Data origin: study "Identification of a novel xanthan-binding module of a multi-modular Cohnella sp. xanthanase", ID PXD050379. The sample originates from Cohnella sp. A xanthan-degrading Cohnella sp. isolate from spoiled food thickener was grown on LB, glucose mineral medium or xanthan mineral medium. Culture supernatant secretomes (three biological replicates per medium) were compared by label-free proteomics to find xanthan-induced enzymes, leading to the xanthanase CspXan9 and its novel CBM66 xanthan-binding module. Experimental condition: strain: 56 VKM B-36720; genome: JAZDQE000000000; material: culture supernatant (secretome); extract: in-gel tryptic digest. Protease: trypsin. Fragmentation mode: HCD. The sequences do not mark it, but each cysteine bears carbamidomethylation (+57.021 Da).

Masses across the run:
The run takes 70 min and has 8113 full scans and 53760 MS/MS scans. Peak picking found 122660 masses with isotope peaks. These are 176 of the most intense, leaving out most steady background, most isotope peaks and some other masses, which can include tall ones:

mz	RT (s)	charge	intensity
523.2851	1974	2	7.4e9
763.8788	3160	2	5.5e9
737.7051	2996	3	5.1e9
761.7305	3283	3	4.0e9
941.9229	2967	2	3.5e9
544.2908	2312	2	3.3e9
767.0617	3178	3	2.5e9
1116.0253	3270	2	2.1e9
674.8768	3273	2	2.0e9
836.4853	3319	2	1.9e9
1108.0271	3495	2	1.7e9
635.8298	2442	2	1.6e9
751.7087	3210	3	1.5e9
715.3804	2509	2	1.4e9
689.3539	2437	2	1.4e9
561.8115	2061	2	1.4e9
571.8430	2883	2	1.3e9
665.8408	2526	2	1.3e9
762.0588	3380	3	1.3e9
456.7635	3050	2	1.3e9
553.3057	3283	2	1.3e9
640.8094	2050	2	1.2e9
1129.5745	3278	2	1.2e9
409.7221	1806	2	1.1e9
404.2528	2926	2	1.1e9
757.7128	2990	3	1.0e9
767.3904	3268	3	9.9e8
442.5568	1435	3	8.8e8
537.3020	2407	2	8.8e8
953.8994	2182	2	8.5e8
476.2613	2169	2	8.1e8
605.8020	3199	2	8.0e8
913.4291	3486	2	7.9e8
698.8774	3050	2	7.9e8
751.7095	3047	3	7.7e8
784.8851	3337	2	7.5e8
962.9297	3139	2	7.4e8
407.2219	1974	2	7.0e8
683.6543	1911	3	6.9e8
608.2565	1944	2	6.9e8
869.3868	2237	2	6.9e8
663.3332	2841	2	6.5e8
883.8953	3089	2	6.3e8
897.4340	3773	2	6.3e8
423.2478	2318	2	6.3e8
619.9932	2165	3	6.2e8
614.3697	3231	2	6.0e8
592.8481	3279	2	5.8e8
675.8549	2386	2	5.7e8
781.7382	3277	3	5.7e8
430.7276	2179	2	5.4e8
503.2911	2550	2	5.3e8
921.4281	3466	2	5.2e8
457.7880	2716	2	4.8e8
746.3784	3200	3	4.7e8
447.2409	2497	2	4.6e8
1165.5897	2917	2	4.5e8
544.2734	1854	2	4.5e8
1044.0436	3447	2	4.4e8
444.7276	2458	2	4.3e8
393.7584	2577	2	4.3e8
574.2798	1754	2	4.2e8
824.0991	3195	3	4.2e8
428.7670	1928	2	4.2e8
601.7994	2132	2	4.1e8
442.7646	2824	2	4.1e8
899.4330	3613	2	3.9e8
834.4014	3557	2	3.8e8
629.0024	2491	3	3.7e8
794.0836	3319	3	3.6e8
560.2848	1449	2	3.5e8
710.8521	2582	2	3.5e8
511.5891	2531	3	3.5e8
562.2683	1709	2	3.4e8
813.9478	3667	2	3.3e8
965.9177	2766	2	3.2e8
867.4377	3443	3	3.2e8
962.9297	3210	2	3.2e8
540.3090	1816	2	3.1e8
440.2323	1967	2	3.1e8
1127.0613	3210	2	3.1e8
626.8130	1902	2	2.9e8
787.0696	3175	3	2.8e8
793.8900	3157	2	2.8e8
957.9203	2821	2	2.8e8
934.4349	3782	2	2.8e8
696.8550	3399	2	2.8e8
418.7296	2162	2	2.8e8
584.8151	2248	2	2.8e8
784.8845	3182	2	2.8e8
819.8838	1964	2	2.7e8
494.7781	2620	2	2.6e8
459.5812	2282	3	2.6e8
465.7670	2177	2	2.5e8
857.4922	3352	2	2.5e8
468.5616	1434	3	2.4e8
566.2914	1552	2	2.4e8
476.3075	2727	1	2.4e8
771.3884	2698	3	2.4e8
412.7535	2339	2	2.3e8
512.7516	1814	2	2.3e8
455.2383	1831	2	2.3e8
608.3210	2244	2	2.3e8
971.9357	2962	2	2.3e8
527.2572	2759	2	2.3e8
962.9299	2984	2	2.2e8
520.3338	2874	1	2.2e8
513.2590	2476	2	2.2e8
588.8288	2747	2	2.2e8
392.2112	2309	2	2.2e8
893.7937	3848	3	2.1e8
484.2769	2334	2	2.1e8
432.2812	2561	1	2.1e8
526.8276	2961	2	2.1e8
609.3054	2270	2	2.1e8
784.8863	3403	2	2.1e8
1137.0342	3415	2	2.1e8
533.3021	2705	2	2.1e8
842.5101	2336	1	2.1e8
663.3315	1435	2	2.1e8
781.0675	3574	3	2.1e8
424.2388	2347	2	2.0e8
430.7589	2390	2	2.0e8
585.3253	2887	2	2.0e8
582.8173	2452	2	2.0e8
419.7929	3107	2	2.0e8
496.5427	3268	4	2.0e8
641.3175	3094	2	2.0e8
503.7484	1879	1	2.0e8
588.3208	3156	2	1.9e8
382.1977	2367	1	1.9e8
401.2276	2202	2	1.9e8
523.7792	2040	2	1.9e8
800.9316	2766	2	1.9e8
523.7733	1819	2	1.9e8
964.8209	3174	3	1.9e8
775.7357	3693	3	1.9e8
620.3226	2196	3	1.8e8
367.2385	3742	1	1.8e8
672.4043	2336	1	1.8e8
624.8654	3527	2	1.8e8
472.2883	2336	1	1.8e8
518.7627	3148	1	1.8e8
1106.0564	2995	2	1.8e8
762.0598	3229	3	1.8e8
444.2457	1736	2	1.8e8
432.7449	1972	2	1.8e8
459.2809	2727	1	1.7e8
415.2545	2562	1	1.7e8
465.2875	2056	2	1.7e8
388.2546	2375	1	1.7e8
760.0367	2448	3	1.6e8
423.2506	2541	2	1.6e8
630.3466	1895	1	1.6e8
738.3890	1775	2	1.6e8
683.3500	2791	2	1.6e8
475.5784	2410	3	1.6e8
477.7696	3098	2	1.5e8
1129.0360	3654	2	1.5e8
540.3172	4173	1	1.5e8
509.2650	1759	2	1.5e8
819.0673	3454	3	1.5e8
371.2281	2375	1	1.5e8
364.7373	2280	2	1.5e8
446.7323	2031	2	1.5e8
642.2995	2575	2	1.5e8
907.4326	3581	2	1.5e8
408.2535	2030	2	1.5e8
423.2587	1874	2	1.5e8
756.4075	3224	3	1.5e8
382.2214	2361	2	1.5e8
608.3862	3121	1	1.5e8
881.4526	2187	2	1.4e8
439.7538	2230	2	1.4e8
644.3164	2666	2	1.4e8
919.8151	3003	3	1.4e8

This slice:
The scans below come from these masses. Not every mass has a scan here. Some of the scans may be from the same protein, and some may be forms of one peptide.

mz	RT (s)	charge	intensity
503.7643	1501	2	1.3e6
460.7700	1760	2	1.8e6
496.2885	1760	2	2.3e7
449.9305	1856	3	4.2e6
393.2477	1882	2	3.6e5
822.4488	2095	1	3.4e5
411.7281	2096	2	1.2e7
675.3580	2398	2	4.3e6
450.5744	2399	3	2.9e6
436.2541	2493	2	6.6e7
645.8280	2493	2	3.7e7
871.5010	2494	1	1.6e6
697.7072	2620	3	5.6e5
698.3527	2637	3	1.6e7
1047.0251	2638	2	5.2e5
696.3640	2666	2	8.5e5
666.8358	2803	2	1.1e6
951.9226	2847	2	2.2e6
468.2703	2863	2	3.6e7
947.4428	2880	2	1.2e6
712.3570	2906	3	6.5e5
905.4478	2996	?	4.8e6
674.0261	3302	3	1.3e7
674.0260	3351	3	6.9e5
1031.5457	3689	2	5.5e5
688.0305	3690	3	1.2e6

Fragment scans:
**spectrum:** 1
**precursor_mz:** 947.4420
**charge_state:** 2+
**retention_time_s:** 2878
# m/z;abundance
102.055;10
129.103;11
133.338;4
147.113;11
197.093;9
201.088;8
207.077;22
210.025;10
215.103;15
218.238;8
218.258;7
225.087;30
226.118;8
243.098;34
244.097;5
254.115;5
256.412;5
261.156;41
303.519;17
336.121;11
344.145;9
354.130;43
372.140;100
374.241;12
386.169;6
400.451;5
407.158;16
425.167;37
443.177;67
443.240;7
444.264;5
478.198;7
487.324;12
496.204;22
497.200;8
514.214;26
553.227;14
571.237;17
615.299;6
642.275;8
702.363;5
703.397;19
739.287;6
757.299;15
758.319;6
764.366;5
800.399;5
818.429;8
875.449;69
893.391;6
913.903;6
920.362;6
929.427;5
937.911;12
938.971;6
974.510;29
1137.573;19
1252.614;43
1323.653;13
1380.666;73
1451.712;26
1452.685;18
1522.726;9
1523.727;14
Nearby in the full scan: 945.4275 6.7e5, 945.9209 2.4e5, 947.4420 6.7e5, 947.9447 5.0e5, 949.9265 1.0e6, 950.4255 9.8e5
Interpreted peaks:
| m/z | ion |
|---|---|
| 102.055 | immonium E |
| 129.103 | y1-H2O |
| 147.113 | y1 |
| 201.088 | AE internal |
| 215.103 | a2 |
| 225.087 | b2-H2O |
| 243.098 | b2 |
| 261.156 | y2 |
| 344.145 | a3 |
| 354.130 | b3-H2O |
| 372.140 | b3 |
| 374.241 | y3 |
| 407.158 | GADY internal |
| 425.167 | b4-H2O |
| 443.177 | b4 |
| 487.324 | y4 |
| 496.204 | b5-H2O |
| 514.214 | b5 |
| 553.227 | b6-H2O |
| 571.237 | b6 |
| 642.275 | b7 |
| 703.397 | y6 |
| 739.287 | b8-H2O |
| 757.299 | b8 |
| 818.429 | y7 |
| 875.449 | y8 |
| 920.362 | b9 |
| 974.510 | y9 |
| 1137.573 | y10 |
| 1252.614 | y11 |
| 1323.653 | y12 |
| 1380.666 | y13 |
| 1451.712 | y14 |
| 1522.726 | y15 |
| 1523.727 | y15 M+1 |
Peptide call: [+42.0106]-EAEAAGADYVGDTDLINK, 65%
From: Large ribosomal subunit protein uL1 (rplA, A0ABT6T9A1, Cohnella hashimotonis), if the peptide is right

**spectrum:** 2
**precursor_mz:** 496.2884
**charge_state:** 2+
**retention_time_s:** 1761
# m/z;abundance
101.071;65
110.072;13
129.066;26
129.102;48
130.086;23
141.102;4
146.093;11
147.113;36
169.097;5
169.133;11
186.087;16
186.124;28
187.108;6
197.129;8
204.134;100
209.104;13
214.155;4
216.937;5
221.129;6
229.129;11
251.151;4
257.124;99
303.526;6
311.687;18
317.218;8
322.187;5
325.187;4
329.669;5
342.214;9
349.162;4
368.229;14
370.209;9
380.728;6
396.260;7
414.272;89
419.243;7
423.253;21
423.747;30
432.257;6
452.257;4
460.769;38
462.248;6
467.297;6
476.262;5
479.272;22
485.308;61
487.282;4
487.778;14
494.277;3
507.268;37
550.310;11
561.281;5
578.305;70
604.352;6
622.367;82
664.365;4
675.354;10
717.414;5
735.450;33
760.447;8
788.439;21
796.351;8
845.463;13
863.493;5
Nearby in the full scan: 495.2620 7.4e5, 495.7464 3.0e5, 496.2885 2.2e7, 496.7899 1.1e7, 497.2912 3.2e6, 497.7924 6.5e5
Interpreted peaks:
| m/z | ion |
|---|---|
| 101.071 | a2 |
| 110.072 | immonium H |
| 129.066 | b2 |
| 129.102 | y1-H2O |
| 130.086 | y1-NH3 |
| 141.102 | AP-CO internal |
| 147.113 | y1 |
| 169.097 | AP internal |
| 186.087 | GQ internal |
| 186.124 | y2-H2O |
| 187.108 | y2-NH3 |
| 204.134 | y2 |
| 209.104 | HA internal |
| 229.129 | a3 |
| 251.151 | IH internal |
| 257.124 | b3 |
| 311.687 | y6++ |
| 317.218 | y3 |
| 322.187 | IHA internal |
| 329.669 | b7-NH3++ |
| 342.214 | a4 |
| 368.229 | y7++ |
| 370.209 | b4 |
| 396.260 | y4-H2O |
| 414.272 | y4 |
| 419.243 | IHAP internal |
| 423.747 | y8-NH3++ |
| 432.257 | y8++ |
| 452.257 | y9-NH3++ |
| 460.769 | y9++ |
| 479.272 | a5 |
| 485.308 | y5 |
| 487.282 | parent-H2O++ |
| 487.778 | parent-NH3++ |
| 507.268 | b5 |
| 550.310 | a6 |
| 561.281 | b6-NH3 |
| 578.305 | b6 |
| 622.367 | y6 |
| 675.354 | b7 |
| 735.450 | y7 |
| 760.447 | a8 |
| 788.439 | b8 |
| 845.463 | b9 |
Peptide call: AGQIHAPIGK, 99%
From: Large ribosomal subunit protein uL1 (rplA, A0ABT6T9A1, Cohnella hashimotonis)

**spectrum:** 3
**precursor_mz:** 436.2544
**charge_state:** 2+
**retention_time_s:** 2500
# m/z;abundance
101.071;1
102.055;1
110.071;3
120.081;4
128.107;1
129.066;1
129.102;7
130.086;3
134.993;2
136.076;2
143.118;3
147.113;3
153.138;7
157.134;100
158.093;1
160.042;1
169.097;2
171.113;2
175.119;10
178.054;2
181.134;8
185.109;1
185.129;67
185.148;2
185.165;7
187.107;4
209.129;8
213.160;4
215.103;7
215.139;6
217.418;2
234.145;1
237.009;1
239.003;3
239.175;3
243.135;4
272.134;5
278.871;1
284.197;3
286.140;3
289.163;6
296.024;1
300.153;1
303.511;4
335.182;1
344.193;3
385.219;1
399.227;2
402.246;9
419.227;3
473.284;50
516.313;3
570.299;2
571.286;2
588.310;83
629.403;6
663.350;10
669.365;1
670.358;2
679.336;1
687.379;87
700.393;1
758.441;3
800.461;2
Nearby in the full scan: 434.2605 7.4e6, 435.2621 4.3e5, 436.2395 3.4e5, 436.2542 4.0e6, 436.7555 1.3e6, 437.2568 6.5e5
Interpreted peaks:
| m/z | ion |
|---|---|
| 157.134 | a2 |
| 158.093 | y1-NH3 |
| 175.119 | y1 |
| 185.129 | b2 |
| 185.165 | LV-CO internal |
| 187.107 | VD-CO internal |
| 213.160 | LV internal |
| 215.103 | VD internal |
| 272.134 | y2-NH3 |
| 284.197 | b3 |
| 286.140 | VDA internal |
| 289.163 | y2 |
| 300.153 | DAL internal |
| 344.193 | y6++ |
| 385.219 | y3-NH3 |
| 399.227 | b4 |
| 402.246 | y3 |
| 473.284 | y4 |
| 570.299 | y5-H2O |
| 571.286 | y5-NH3 |
| 588.310 | y5 |
| 669.365 | y6-H2O |
| 670.358 | y6-NH3 |
| 687.379 | y6 |
| 800.461 | y7 |
Peptide call: ALVDALNR, 98%
From: Large ribosomal subunit protein uL1 (rplA, A0ABT6T9A1, Cohnella hashimotonis)

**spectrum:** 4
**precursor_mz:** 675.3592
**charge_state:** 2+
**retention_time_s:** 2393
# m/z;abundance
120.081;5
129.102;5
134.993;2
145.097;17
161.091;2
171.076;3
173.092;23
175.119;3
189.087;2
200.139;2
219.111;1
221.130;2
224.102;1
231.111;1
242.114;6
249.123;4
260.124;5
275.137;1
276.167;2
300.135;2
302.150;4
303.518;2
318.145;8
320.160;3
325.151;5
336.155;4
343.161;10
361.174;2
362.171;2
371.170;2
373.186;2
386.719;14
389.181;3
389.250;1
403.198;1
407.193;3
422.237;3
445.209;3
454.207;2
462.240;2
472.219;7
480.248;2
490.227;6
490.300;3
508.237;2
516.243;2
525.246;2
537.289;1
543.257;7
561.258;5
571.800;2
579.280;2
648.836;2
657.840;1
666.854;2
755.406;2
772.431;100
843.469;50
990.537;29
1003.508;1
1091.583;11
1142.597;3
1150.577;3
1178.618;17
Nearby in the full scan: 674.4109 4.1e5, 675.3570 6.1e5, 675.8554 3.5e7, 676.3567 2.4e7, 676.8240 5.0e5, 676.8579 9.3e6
Interpreted peaks:
| m/z | ion |
|---|---|
| 120.081 | immonium F |
| 175.119 | y1 |
| 200.139 | b2 |
| 445.209 | b4-NH3 |
| 462.240 | b4 |
| 1003.508 | y9 |
| 1150.577 | y10 |
Peptide call: AKFDESVEVAVR, 90%
From: Large ribosomal subunit protein uL1 (rplA, A0ABT6T9A1, Cohnella hashimotonis)
Looks chimeric with: TASTFAPNATITR, 2+, precursor 675.86. Ions: b2 173.092, b3 260.124, y2 276.167, b4 361.174, y3 389.250, y4 490.300, b6 579.280, y7 772.431, y8 843.469, y9 990.537, y10 1091.583, y11 1178.618

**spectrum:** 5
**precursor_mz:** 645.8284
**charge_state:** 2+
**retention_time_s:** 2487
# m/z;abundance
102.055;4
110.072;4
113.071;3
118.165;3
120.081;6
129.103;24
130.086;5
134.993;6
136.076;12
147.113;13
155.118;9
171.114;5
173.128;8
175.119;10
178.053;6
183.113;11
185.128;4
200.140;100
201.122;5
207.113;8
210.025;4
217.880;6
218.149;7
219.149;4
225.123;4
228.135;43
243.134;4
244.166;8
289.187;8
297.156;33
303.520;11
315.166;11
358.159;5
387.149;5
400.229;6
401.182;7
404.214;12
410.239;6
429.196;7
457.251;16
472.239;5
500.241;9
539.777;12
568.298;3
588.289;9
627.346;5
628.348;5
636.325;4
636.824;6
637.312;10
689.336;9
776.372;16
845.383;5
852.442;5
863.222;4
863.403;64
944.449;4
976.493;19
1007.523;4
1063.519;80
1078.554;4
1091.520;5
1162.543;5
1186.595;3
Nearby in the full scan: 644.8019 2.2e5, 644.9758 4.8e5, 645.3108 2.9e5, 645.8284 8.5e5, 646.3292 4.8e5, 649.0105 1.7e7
Interpreted peaks:
| m/z | ion |
|---|---|
| 173.128 | IS-CO internal |
| 175.119 | y1 |
| 183.113 | IS-H2O internal |
| 200.140 | a2 |
| 201.122 | IS internal |
| 228.135 | b2 |
| 297.156 | b3-H2O |
| 315.166 | b3 |
| 400.229 | y4 |
| 410.239 | b4-H2O |
| 457.251 | y5 |
| 588.289 | y6 |
| 636.824 | parent-H2O++ |
| 637.312 | parent-NH3++ |
| 689.336 | y7 |
| 776.372 | y8 |
| 863.403 | y9 |
| 976.493 | y10 |
| 1063.519 | y11 |
Peptide call: NISISSTMGPGAR, 99%
From: Large ribosomal subunit protein uL1 (rplA, A0ABT6T9A1, Cohnella hashimotonis)

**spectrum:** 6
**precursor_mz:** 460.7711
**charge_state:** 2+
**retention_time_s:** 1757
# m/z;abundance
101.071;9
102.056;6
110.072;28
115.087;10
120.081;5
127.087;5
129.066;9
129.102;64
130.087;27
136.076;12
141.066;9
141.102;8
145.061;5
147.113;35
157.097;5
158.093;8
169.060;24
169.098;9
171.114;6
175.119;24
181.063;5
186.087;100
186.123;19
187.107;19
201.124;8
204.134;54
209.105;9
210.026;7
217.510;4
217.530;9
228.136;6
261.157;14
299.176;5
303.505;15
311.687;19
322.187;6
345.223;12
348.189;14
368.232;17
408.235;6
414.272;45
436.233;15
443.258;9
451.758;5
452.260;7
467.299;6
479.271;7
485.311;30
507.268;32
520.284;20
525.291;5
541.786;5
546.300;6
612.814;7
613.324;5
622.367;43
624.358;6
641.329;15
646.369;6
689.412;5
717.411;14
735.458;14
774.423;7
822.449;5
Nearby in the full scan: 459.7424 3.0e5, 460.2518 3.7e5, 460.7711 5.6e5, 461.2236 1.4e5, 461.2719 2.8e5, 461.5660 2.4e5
Compared with scan 2, the neutral mass is about 71.03 Da lighter. The two peak together, so the shorter may have broken off the longer in the ion source. The peaks in common include that scan's y1, y2, y4, y5, y6, y6++, y7 and y7++. Moved by the same mass: that scan's b3 to 186.087 (b2 here), b4 to 299.176 (b3 here), b5 to 436.233 (b4 here), b6 to 507.268 (b5 here), b8 to 717.411 (b7 here).
Interpreted peaks:
| m/z | ion |
|---|---|
| 101.071 | immonium Q |
| 110.072 | immonium H |
| 129.102 | y1-H2O |
| 130.087 | y1-NH3 |
| 141.102 | AP-CO internal |
| 147.113 | y1 |
| 158.093 | a2 |
| 169.060 | b2-NH3 |
| 169.098 | AP internal |
| 171.114 | IG internal |
| 186.087 | b2 |
| 186.123 | y2-H2O |
| 187.107 | y2-NH3 |
| 204.134 | y2 |
| 209.105 | HA internal |
| 299.176 | b3 |
| 311.687 | y6++ |
| 322.187 | IHA internal |
| 368.232 | y7++ |
| 408.235 | a4 |
| 414.272 | y4 |
| 436.233 | b4 |
| 451.758 | parent-H2O++ |
| 452.260 | parent-NH3++ |
| 479.271 | a5 |
| 485.311 | y5 |
| 507.268 | b5 |
| 622.367 | y6 |
| 689.412 | a7 |
| 717.411 | b7 |
| 735.458 | y7 |
| 774.423 | b8 |
Peptide call: GQIHAPIGK, 99%
From: Large ribosomal subunit protein uL1 (rplA, A0ABT6T9A1, Cohnella hashimotonis)

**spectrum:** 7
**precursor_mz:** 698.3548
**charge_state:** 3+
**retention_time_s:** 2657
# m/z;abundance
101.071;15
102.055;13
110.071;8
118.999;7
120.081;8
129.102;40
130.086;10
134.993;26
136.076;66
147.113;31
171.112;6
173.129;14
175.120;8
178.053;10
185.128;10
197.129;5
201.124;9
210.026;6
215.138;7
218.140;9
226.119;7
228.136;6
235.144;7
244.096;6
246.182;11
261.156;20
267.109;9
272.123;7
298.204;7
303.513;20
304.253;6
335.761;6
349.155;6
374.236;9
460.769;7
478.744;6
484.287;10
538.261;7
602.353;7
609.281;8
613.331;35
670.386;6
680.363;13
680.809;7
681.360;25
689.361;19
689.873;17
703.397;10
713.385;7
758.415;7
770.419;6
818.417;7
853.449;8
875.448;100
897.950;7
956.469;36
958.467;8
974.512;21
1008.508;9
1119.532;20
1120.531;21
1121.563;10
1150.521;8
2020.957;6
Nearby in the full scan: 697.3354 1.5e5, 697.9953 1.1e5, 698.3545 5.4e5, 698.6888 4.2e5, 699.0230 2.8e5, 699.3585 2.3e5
Interpreted peaks:
| m/z | ion |
|---|---|
| 102.055 | immonium E |
| 129.102 | y1-H2O |
| 130.086 | y1-NH3 |
| 136.076 | immonium Y |
| 147.113 | y1 |
| 228.136 | IN internal |
| 261.156 | y2 |
| 272.123 | AEA internal |
| 374.236 | y3 |
| 478.744 | b10++ |
| 602.353 | y5 |
| 703.397 | y6 |
| 713.385 | b7 |
| 770.419 | b8 |
| 818.417 | y7 |
| 875.448 | y8 |
| 956.469 | b10 |
| 974.512 | y9 |
| 1119.532 | b11 |
| 1120.531 | y10-NH3 |
Peptide call: LKEAEAAGADYVGDTDLINK, 99%
From: Large ribosomal subunit protein uL1 (rplA, A0ABT6T9A1, Cohnella hashimotonis)

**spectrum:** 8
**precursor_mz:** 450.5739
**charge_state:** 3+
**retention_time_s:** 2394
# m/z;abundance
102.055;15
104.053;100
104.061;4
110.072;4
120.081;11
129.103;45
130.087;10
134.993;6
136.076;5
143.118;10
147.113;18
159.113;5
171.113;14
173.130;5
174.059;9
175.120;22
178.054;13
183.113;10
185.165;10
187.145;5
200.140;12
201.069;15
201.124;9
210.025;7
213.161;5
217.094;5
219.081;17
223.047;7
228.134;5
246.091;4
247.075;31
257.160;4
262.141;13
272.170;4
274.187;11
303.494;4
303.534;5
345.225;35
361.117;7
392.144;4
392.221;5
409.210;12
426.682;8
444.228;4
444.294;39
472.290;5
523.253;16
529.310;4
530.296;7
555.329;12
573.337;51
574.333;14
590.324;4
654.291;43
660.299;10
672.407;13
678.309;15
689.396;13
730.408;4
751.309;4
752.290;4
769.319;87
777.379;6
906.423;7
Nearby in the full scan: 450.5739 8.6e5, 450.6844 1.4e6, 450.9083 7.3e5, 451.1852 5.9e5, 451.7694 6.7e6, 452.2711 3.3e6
Interpreted peaks:
| m/z | ion |
|---|---|
| 102.055 | immonium E |
| 120.081 | immonium F |
| 175.120 | y1 |
| 183.113 | b2-NH3 |
| 200.140 | b2 |
| 257.160 | y2-NH3 |
| 274.187 | y2 |
| 345.225 | y3 |
| 392.144 | FDE internal |
| 444.228 | b4-H2O |
| 444.294 | y4 |
| 555.329 | y5-H2O |
| 573.337 | y5 |
| 660.299 | b6-H2O |
| 672.407 | y6 |
| 678.309 | b6 |
| 777.379 | b7 |
| 906.423 | b8 |
Peptide call: AKFDESVEVAVR, 99%
From: Large ribosomal subunit protein uL1 (rplA, A0ABT6T9A1, Cohnella hashimotonis)

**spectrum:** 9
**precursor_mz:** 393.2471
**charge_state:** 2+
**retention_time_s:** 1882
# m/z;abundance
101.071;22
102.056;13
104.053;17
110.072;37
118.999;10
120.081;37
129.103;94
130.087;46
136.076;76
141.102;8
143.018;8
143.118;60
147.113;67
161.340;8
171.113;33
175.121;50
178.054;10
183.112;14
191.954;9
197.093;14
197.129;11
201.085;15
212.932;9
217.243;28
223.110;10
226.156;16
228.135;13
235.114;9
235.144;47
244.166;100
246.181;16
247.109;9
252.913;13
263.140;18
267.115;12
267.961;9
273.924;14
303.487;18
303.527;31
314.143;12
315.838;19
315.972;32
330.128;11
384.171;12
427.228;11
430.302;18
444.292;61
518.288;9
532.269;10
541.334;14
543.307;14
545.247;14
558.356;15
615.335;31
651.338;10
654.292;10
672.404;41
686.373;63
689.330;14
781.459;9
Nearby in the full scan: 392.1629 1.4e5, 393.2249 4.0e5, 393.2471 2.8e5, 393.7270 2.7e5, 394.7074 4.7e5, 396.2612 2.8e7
Interpreted peaks:
| m/z | ion |
|---|---|
| 101.071 | immonium Q |
| 129.103 | y1-H2O |
| 130.087 | y1-NH3 |
| 147.113 | y1 |
| 228.135 | b2 |
| 246.181 | y2 |
| 427.228 | b4 |
| 430.302 | y4 |
| 541.334 | y5-NH3 |
| 558.356 | y5 |
| 672.404 | y6 |
Peptide call: LNQALVK, 99%
From: Septum site-determining protein MinD (minD, A0ABT6TFX7, Cohnella hashimotonis)

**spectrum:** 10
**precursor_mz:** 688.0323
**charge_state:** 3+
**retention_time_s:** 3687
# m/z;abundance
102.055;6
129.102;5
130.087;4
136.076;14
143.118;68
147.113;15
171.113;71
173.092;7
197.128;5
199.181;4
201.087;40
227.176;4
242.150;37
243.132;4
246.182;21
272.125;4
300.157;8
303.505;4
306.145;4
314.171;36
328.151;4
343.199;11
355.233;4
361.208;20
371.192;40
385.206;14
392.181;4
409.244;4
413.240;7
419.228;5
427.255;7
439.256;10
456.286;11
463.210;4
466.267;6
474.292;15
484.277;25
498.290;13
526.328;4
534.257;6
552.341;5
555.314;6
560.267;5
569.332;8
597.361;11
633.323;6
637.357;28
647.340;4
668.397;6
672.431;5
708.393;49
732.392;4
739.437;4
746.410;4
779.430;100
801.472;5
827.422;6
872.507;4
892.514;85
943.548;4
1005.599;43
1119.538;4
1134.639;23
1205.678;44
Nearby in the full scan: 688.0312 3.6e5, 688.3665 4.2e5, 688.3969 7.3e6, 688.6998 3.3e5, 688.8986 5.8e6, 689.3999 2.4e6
Interpreted peaks: none
Peptide call: unidentified

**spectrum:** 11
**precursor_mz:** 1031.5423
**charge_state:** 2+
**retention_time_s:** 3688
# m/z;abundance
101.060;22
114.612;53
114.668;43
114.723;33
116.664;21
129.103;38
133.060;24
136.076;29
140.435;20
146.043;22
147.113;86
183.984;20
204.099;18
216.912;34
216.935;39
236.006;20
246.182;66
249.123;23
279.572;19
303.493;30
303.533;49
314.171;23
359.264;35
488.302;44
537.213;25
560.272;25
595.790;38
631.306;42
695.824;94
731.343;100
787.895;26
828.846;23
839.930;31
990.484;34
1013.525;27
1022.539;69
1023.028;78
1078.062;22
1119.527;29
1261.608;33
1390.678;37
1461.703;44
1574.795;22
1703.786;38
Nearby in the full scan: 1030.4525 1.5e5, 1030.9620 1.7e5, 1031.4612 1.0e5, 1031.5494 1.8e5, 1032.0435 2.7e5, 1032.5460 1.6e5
Interpreted peaks: none
Peptide call: unassigned

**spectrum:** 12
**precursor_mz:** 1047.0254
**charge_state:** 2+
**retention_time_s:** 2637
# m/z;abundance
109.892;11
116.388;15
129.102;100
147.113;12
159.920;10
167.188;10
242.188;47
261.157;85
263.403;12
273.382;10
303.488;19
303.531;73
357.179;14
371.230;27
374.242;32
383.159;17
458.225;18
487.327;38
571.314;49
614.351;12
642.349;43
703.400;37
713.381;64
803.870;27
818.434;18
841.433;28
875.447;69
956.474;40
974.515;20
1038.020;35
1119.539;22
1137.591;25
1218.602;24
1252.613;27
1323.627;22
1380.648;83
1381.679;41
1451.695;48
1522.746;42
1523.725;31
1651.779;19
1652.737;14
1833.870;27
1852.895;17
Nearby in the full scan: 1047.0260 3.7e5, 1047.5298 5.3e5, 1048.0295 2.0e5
The same neutral mass as scan 7, in a different charge state and at about the same time. Recurring here: that scan's b11, y1, y2, y3, y6, y7, y8 and y9.
Interpreted peaks:
| m/z | ion |
|---|---|
| 129.102 | y1-H2O |
| 147.113 | y1 |
| 242.188 | b2 |
| 261.157 | y2 |
| 371.230 | b3 |
| 374.242 | y3 |
| 458.225 | KEAE internal |
| 487.327 | y4 |
| 571.314 | b5 |
| 614.351 | a6 |
| 642.349 | b6 |
| 703.400 | y6 |
| 713.381 | b7 |
| 803.870 | b16++ |
| 818.434 | y7 |
| 841.433 | b9 |
| 875.447 | y8 |
| 956.474 | b10 |
| 974.515 | y9 |
| 1038.020 | parent-H2O++ |
| 1119.539 | b11 |
| 1137.591 | y10 |
| 1218.602 | b12 |
| 1252.613 | y11 |
| 1323.627 | y12 |
| 1380.648 | y13 |
| 1451.695 | y14 |
| 1522.746 | y15 |
| 1651.779 | y16 |
| 1833.870 | y18-H2O |
Peptide call: LKEAEAAGADYVGDTDLINK, 99%
From: Large ribosomal subunit protein uL1 (rplA, A0ABT6T9A1, Cohnella hashimotonis)

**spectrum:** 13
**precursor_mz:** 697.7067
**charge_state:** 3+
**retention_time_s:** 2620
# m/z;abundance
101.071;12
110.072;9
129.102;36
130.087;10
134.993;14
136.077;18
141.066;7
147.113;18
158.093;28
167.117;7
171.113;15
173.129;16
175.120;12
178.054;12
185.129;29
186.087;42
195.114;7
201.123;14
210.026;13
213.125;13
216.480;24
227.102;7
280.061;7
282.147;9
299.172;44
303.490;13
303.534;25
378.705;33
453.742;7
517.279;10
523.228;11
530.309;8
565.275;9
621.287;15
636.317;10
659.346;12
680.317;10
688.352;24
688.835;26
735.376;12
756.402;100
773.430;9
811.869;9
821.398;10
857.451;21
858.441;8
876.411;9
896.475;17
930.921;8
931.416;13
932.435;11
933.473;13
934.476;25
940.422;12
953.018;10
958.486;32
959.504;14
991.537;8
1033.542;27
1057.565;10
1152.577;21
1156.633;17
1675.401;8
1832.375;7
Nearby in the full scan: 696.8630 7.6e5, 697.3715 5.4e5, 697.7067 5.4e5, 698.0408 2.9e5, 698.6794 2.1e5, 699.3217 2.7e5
Interpreted peaks:
| m/z | ion |
|---|---|
| 110.072 | immonium H |
| 158.093 | a2 |
| 171.113 | AV internal |
| 173.129 | VT-CO internal |
| 175.120 | y1 |
| 185.129 | AI internal |
| 186.087 | b2 |
| 201.123 | VT internal |
| 227.102 | PE internal |
| 282.147 | b3-NH3 |
| 299.172 | b3 |
| 378.705 | y7++ |
| 517.279 | b11++ |
| 530.309 | y5 |
| 659.346 | y6 |
| 756.402 | y7 |
| 821.398 | b9 |
| 857.451 | y8 |
| 896.475 | y18++ |
| 934.476 | b10 |
| 953.018 | y19++ |
| 958.486 | y9 |
| 1033.542 | b11 |
| 1057.565 | y10 |
| 1156.633 | y11 |
Peptide call: NAIAGADHAIVVTTPENAAVR as its M+1 isotope, 99%
From: Septum site-determining protein MinD (minD, A0ABT6TFX7, Cohnella hashimotonis)

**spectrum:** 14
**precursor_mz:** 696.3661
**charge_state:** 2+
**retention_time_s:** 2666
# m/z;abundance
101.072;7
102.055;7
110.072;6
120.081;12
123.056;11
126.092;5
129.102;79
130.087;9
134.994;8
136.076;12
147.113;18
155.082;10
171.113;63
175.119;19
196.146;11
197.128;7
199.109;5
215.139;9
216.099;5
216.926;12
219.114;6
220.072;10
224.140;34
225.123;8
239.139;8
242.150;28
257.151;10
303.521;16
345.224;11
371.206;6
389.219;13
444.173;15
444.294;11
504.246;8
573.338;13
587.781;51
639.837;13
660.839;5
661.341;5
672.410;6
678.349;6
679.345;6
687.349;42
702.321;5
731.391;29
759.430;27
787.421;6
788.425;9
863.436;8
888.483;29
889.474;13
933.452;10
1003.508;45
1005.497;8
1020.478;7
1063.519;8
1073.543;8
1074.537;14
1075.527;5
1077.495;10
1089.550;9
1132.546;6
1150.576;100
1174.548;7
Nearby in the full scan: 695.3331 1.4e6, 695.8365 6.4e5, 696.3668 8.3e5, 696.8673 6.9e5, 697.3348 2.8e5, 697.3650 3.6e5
Against scan 4, the neutral mass is about 42.01 Da heavier. Recurring here: that scan's y1, y9 and y10. Moved by the same mass: scan 4's b2 to 242.150, b4 to 504.246.
Interpreted peaks:
| m/z | ion |
|---|---|
| 102.055 | immonium E |
| 120.081 | immonium F |
| 171.113 | VA internal |
| 175.119 | y1 |
| 224.140 | b2-H2O |
| 225.123 | b2-NH3 |
| 242.150 | b2 |
| 345.224 | y3 |
| 371.206 | b3-H2O |
| 389.219 | b3 |
| 444.294 | y4 |
| 504.246 | b4 |
| 573.338 | y5 |
| 639.837 | y11++ |
| 672.410 | y6 |
| 759.430 | y7 |
| 888.483 | y8 |
| 1003.508 | y9 |
| 1150.576 | y10 |
Peptide call: [+42.0106]-AKFDESVEVAVR, 85%
From: Large ribosomal subunit protein uL1 (rplA, A0ABT6T9A1, Cohnella hashimotonis)

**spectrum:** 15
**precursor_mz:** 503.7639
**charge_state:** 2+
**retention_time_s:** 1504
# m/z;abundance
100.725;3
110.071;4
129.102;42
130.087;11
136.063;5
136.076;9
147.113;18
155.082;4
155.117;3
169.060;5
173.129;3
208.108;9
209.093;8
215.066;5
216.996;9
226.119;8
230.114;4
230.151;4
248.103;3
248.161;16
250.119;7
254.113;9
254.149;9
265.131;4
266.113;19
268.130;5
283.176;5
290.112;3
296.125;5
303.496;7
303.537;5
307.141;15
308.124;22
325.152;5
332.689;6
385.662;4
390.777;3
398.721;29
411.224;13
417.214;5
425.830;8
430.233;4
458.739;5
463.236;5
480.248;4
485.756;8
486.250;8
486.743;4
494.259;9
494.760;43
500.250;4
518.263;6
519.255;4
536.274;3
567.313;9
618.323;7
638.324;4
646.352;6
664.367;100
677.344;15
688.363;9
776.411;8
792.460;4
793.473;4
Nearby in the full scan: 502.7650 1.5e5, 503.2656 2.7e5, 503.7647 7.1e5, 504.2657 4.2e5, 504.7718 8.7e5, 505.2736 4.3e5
Interpreted peaks:
| m/z | ion |
|---|---|
| 129.102 | y1-H2O |
| 130.087 | y1-NH3 |
| 147.113 | y1 |
| 230.114 | b3 |
| 230.151 | y2-H2O |
| 248.161 | y2 |
| 430.233 | b5 |
| 458.739 | y9-H2O++ |
| 494.259 | parent-H2O++ |
| 494.760 | parent-NH3++ |
| 677.344 | y6 |
| 776.411 | y7 |
Peptide call: AGTVTNDVTK as its M+1 isotope, 99%
From: Large ribosomal subunit protein uL1 (rplA, A0ABT6T9A1, Cohnella hashimotonis)

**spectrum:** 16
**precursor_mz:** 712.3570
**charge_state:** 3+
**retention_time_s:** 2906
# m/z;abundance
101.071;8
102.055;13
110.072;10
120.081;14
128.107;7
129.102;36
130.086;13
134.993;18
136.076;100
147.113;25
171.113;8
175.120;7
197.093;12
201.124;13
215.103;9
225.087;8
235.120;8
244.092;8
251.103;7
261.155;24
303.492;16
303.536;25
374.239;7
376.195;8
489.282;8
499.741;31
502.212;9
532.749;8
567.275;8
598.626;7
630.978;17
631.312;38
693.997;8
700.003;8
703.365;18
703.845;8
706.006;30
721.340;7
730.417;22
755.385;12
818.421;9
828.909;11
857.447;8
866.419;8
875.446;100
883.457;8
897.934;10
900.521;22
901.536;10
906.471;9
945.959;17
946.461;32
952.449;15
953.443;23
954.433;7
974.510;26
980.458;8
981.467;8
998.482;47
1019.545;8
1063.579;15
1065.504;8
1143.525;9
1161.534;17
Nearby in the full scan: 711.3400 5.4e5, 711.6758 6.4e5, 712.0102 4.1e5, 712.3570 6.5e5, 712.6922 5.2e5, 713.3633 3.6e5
Interpreted peaks: none
Peptide call: unassigned

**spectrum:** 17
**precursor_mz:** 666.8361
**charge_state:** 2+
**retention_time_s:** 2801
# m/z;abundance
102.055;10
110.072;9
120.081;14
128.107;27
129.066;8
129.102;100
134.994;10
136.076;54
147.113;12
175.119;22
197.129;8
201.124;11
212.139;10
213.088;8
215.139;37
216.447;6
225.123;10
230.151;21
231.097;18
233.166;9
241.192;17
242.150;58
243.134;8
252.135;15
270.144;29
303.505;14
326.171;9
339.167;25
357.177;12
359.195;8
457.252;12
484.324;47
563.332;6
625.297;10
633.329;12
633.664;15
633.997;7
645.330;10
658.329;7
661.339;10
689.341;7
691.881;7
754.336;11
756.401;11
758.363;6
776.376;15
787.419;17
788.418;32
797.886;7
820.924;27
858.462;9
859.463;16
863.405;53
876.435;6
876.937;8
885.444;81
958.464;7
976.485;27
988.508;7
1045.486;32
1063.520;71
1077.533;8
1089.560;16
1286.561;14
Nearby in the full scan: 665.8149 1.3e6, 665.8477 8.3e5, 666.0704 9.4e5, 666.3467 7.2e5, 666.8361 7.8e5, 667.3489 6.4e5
Against scan 5, the neutral mass is about 42.02 Da heavier. The peaks in common include that scan's y1, y5, y7, y8, y9, y10 and y11. Shifted by that mass: scan 5's b2 to 270.144, b3 to 357.177.
Interpreted peaks:
| m/z | ion |
|---|---|
| 129.066 | a1 |
| 175.119 | y1 |
| 242.150 | a2 |
| 252.135 | b2-H2O |
| 270.144 | b2 |
| 339.167 | b3-H2O |
| 357.177 | b3 |
| 457.252 | y5 |
| 689.341 | y7 |
| 758.363 | y8-H2O |
| 776.376 | y8 |
| 863.405 | y9 |
| 976.485 | y10 |
| 1063.520 | y11 |
Peptide call: [+42.0106]-NISISSTMGPGAR, 65%
From: Large ribosomal subunit protein uL1 (rplA, A0ABT6T9A1, Cohnella hashimotonis), if the peptide is right

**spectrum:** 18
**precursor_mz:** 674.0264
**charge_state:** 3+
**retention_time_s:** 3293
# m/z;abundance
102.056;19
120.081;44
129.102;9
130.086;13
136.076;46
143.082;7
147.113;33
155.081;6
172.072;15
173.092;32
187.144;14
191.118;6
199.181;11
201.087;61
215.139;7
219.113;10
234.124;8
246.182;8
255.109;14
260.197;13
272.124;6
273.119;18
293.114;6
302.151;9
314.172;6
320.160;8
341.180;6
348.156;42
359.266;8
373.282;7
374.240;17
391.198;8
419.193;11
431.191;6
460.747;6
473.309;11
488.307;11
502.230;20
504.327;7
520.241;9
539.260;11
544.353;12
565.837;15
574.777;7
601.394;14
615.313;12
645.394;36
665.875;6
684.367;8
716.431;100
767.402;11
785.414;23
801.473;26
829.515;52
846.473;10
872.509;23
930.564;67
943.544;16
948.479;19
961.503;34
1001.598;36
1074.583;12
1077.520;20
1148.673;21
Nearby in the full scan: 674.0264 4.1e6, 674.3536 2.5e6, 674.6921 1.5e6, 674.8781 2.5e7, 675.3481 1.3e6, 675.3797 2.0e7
Interpreted peaks:
| m/z | ion |
|---|---|
| 102.056 | immonium E |
| 129.102 | y1-H2O |
| 130.086 | y1-NH3 |
| 136.076 | immonium Y |
| 147.113 | y1 |
| 199.181 | a2 |
| 246.182 | y2 |
| 272.124 | EAA internal |
| 314.172 | EAI internal |
| 359.266 | y3 |
| 488.307 | y4 |
| 539.260 | b9++ |
| 574.777 | b10++ |
| 601.394 | y5 |
| 684.367 | b6 |
| 767.402 | b7-H2O |
| 785.414 | b7 |
| 801.473 | y7 |
| 872.509 | y8 |
| 943.544 | y9 |
| 948.479 | b8 |
| 1077.520 | b9 |
Peptide call: LIDRDATYEAAEAIELVK, 99%
From: Large ribosomal subunit protein uL1 (rplA, A0ABT6T9A1, Cohnella hashimotonis)

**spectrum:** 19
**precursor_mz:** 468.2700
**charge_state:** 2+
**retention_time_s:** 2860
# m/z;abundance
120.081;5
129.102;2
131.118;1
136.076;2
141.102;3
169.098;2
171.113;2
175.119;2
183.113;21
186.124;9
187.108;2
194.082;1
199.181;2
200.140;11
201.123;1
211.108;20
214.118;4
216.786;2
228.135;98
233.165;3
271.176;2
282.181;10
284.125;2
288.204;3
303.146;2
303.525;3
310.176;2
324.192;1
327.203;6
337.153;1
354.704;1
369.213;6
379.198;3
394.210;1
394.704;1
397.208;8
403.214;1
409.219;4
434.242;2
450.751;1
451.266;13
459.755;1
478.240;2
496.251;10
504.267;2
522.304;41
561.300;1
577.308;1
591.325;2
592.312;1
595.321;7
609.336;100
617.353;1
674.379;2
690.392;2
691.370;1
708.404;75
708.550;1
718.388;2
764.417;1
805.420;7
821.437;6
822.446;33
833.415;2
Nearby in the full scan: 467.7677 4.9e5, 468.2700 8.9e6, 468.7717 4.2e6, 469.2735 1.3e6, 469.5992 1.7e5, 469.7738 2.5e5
Interpreted peaks:
| m/z | ion |
|---|---|
| 136.076 | immonium Y |
| 169.098 | VS-H2O internal |
| 186.124 | NV-CO internal |
| 187.108 | VS internal |
| 200.140 | a2 |
| 211.108 | b2-NH3 |
| 214.118 | NV internal |
| 228.135 | b2 |
| 271.176 | y2-NH3 |
| 288.204 | y2 |
| 310.176 | b3-NH3 |
| 327.203 | b3 |
| 354.704 | y6++ |
| 394.210 | b7-NH3++ |
| 397.208 | b4-NH3 |
| 403.214 | y7-NH3++ |
| 434.242 | y3-NH3 |
| 451.266 | y3 |
| 459.755 | parent-NH3++ |
| 478.240 | SAYR internal |
| 522.304 | y4 |
| 591.325 | y5-H2O |
| 592.312 | y5-NH3 |
| 609.336 | y5 |
| 690.392 | y6-H2O |
| 708.404 | y6 |
| 805.420 | y7-NH3 |
| 822.446 | y7 |
Peptide call: LNVSAYRL, 99%
From: Large ribosomal subunit protein uL1 (rplA, A0ABT6T9A1, Cohnella hashimotonis)

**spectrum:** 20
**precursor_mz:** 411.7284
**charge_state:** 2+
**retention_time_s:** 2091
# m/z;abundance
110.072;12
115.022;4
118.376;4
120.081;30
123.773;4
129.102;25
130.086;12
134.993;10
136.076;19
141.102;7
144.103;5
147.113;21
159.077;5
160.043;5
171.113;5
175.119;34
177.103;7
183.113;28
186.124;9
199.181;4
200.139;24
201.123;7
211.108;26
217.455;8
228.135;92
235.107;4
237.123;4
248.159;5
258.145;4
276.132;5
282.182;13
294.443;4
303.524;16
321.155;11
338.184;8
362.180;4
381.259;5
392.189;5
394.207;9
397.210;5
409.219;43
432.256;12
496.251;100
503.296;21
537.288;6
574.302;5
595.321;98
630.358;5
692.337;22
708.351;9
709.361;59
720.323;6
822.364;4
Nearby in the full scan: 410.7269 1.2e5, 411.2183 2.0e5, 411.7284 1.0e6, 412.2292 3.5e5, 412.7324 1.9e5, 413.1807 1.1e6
Against scan 19, the neutral mass is about 113.08 Da lighter. The peaks in common include that scan's b2. Moved by the same mass: scan 19's y2 to 175.119 (y1 here), y3 to 338.184 (y2 here), y4 to 409.219 (y3 here), y5 to 496.251 (y4 here), y6 to 595.321 (y5 here).
Interpreted peaks:
| m/z | ion |
|---|---|
| 136.076 | immonium Y |
| 159.077 | SA internal |
| 175.119 | y1 |
| 200.139 | a2 |
| 211.108 | b2-NH3 |
| 228.135 | b2 |
| 235.107 | AY internal |
| 258.145 | VSA internal |
| 321.155 | y2-NH3 |
| 338.184 | y2 |
| 392.189 | y3-NH3 |
| 397.210 | b4-NH3 |
| 409.219 | y3 |
| 496.251 | y4 |
| 595.321 | y5 |
| 692.337 | y6-NH3 |
| 709.361 | y6 |
Peptide call: LNVSAYR, 99%
From: Large ribosomal subunit protein uL1 (rplA, A0ABT6T9A1, Cohnella hashimotonis)

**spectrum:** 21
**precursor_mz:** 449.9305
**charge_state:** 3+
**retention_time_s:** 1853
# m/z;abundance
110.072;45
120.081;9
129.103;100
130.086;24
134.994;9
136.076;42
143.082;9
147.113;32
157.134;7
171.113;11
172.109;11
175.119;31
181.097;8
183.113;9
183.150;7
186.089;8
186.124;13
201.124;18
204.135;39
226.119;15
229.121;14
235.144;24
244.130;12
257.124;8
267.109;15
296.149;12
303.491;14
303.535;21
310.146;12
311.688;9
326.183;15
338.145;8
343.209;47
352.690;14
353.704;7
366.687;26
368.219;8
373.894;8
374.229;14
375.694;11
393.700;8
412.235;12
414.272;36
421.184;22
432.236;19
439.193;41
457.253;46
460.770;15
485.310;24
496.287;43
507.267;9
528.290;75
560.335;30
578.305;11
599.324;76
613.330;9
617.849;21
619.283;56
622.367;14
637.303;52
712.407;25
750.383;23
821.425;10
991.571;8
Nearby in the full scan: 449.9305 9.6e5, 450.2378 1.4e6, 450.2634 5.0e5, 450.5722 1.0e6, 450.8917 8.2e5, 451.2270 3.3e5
Relative to scan 2, this peptide measures about 356.21 Da heavier. Recurring here: scan 2's y1, y2, y4, y5, y6, y6++ and y9++. Shifted by that mass: scan 2's b3 to 613.330 (b6 here).
Interpreted peaks:
| m/z | ion |
|---|---|
| 110.072 | immonium H |
| 129.103 | y1-H2O |
| 130.086 | y1-NH3 |
| 147.113 | y1 |
| 186.124 | y2-H2O |
| 201.124 | a2 |
| 204.135 | y2 |
| 229.121 | b2 |
| 257.124 | AGQ internal |
| 311.688 | y6++ |
| 373.894 | y11+++ |
| 412.235 | y12+++ |
| 414.272 | y4 |
| 460.770 | y9++ |
| 485.310 | y5 |
| 496.287 | y10++ |
| 560.335 | y11++ |
| 613.330 | b6 |
| 617.849 | y12++ |
| 622.367 | y6 |
| 991.571 | y10 |
Peptide call: LDKAGQIHAPIGK, 99%
From: Large ribosomal subunit protein uL1 (rplA, A0ABT6T9A1, Cohnella hashimotonis)

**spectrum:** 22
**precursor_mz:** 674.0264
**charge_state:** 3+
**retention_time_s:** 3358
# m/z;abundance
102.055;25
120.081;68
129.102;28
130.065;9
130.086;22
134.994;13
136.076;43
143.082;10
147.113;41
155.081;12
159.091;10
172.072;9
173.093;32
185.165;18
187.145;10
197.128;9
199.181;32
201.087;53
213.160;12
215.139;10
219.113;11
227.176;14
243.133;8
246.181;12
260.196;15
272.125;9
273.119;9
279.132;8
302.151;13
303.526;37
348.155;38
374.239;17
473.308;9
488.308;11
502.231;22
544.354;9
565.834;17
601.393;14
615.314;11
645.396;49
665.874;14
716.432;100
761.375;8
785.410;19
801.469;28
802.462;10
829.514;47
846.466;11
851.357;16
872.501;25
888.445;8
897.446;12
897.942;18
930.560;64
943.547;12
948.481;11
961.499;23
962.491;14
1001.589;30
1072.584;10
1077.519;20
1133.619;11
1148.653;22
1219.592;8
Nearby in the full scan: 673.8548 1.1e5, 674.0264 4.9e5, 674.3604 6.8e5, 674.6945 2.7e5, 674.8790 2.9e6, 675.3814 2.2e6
Same precursor as scan 18. Shared peaks include scan 18's b9, y1, y2, y4, y5, y7, y8 and y9.
Interpreted peaks:
| m/z | ion |
|---|---|
| 102.055 | immonium E |
| 129.102 | y1-H2O |
| 130.086 | y1-NH3 |
| 136.076 | immonium Y |
| 147.113 | y1 |
| 199.181 | a2 |
| 227.176 | b2 |
| 246.181 | y2 |
| 272.125 | EAA internal |
| 488.308 | y4 |
| 601.393 | y5 |
| 785.410 | b7 |
| 801.469 | y7 |
| 872.501 | y8 |
| 888.445 | y16-H2O++ |
| 897.446 | y16++ |
| 897.942 | y16++ M+1 |
| 943.547 | y9 |
| 948.481 | b8 |
| 1072.584 | y10 |
| 1077.519 | b9 |
| 1219.592 | b11 |
Peptide call: LIDRDATYEAAEAIELVK, 99%
From: Large ribosomal subunit protein uL1 (rplA, A0ABT6T9A1, Cohnella hashimotonis)

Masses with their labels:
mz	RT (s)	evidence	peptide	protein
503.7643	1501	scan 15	AGTVTNDVTK as its M+1 isotope	rplA
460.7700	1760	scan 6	GQIHAPIGK	rplA
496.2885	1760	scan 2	AGQIHAPIGK	rplA
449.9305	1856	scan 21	LDKAGQIHAPIGK	rplA
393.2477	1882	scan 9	LNQALVK	minD
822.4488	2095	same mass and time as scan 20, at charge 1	LNVSAYR	rplA
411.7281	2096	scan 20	LNVSAYR	rplA
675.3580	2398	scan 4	AKFDESVEVAVR	rplA
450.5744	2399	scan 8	AKFDESVEVAVR	rplA
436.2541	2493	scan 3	ALVDALNR	rplA
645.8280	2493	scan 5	NISISSTMGPGAR	rplA
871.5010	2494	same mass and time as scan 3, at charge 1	ALVDALNR	rplA
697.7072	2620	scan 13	NAIAGADHAIVVTTPENAAVR as its M+1 isotope	minD
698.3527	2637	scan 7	LKEAEAAGADYVGDTDLINK	rplA
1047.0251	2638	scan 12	LKEAEAAGADYVGDTDLINK	rplA
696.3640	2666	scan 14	[+42.0106]-AKFDESVEVAVR	rplA
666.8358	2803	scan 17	[+42.0106]-NISISSTMGPGAR (uncertain)	rplA, if the peptide is right
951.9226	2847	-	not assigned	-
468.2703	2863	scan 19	LNVSAYRL	rplA
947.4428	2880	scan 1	[+42.0106]-EAEAAGADYVGDTDLINK (uncertain)	rplA, if the peptide is right
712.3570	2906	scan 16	not assigned	-
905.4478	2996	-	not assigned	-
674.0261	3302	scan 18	LIDRDATYEAAEAIELVK	rplA
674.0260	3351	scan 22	LIDRDATYEAAEAIELVK	rplA
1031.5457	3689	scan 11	not assigned	-
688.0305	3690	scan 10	not assigned	-

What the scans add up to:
- Scans 2, 3, 4, 5, 6, 7, 8, 12, 14, 15, 18, 19, 20, 21 and 22: 11 peptides of Large ribosomal subunit protein uL1 (rplA, A0ABT6T9A1, Cohnella hashimotonis). These scans cover residues 14-31, 36-47, 84-103, 142-151, 165-177, 191-198 and 211-231 of its 231 residues. Scans 1 and 17 may belong here too.
- Scans 9 and 13: 2 peptides of Septum site-determining protein MinD (minD, A0ABT6TFX7, Cohnella hashimotonis). These scans cover residues 70-76 and 130-150 of its 264 residues.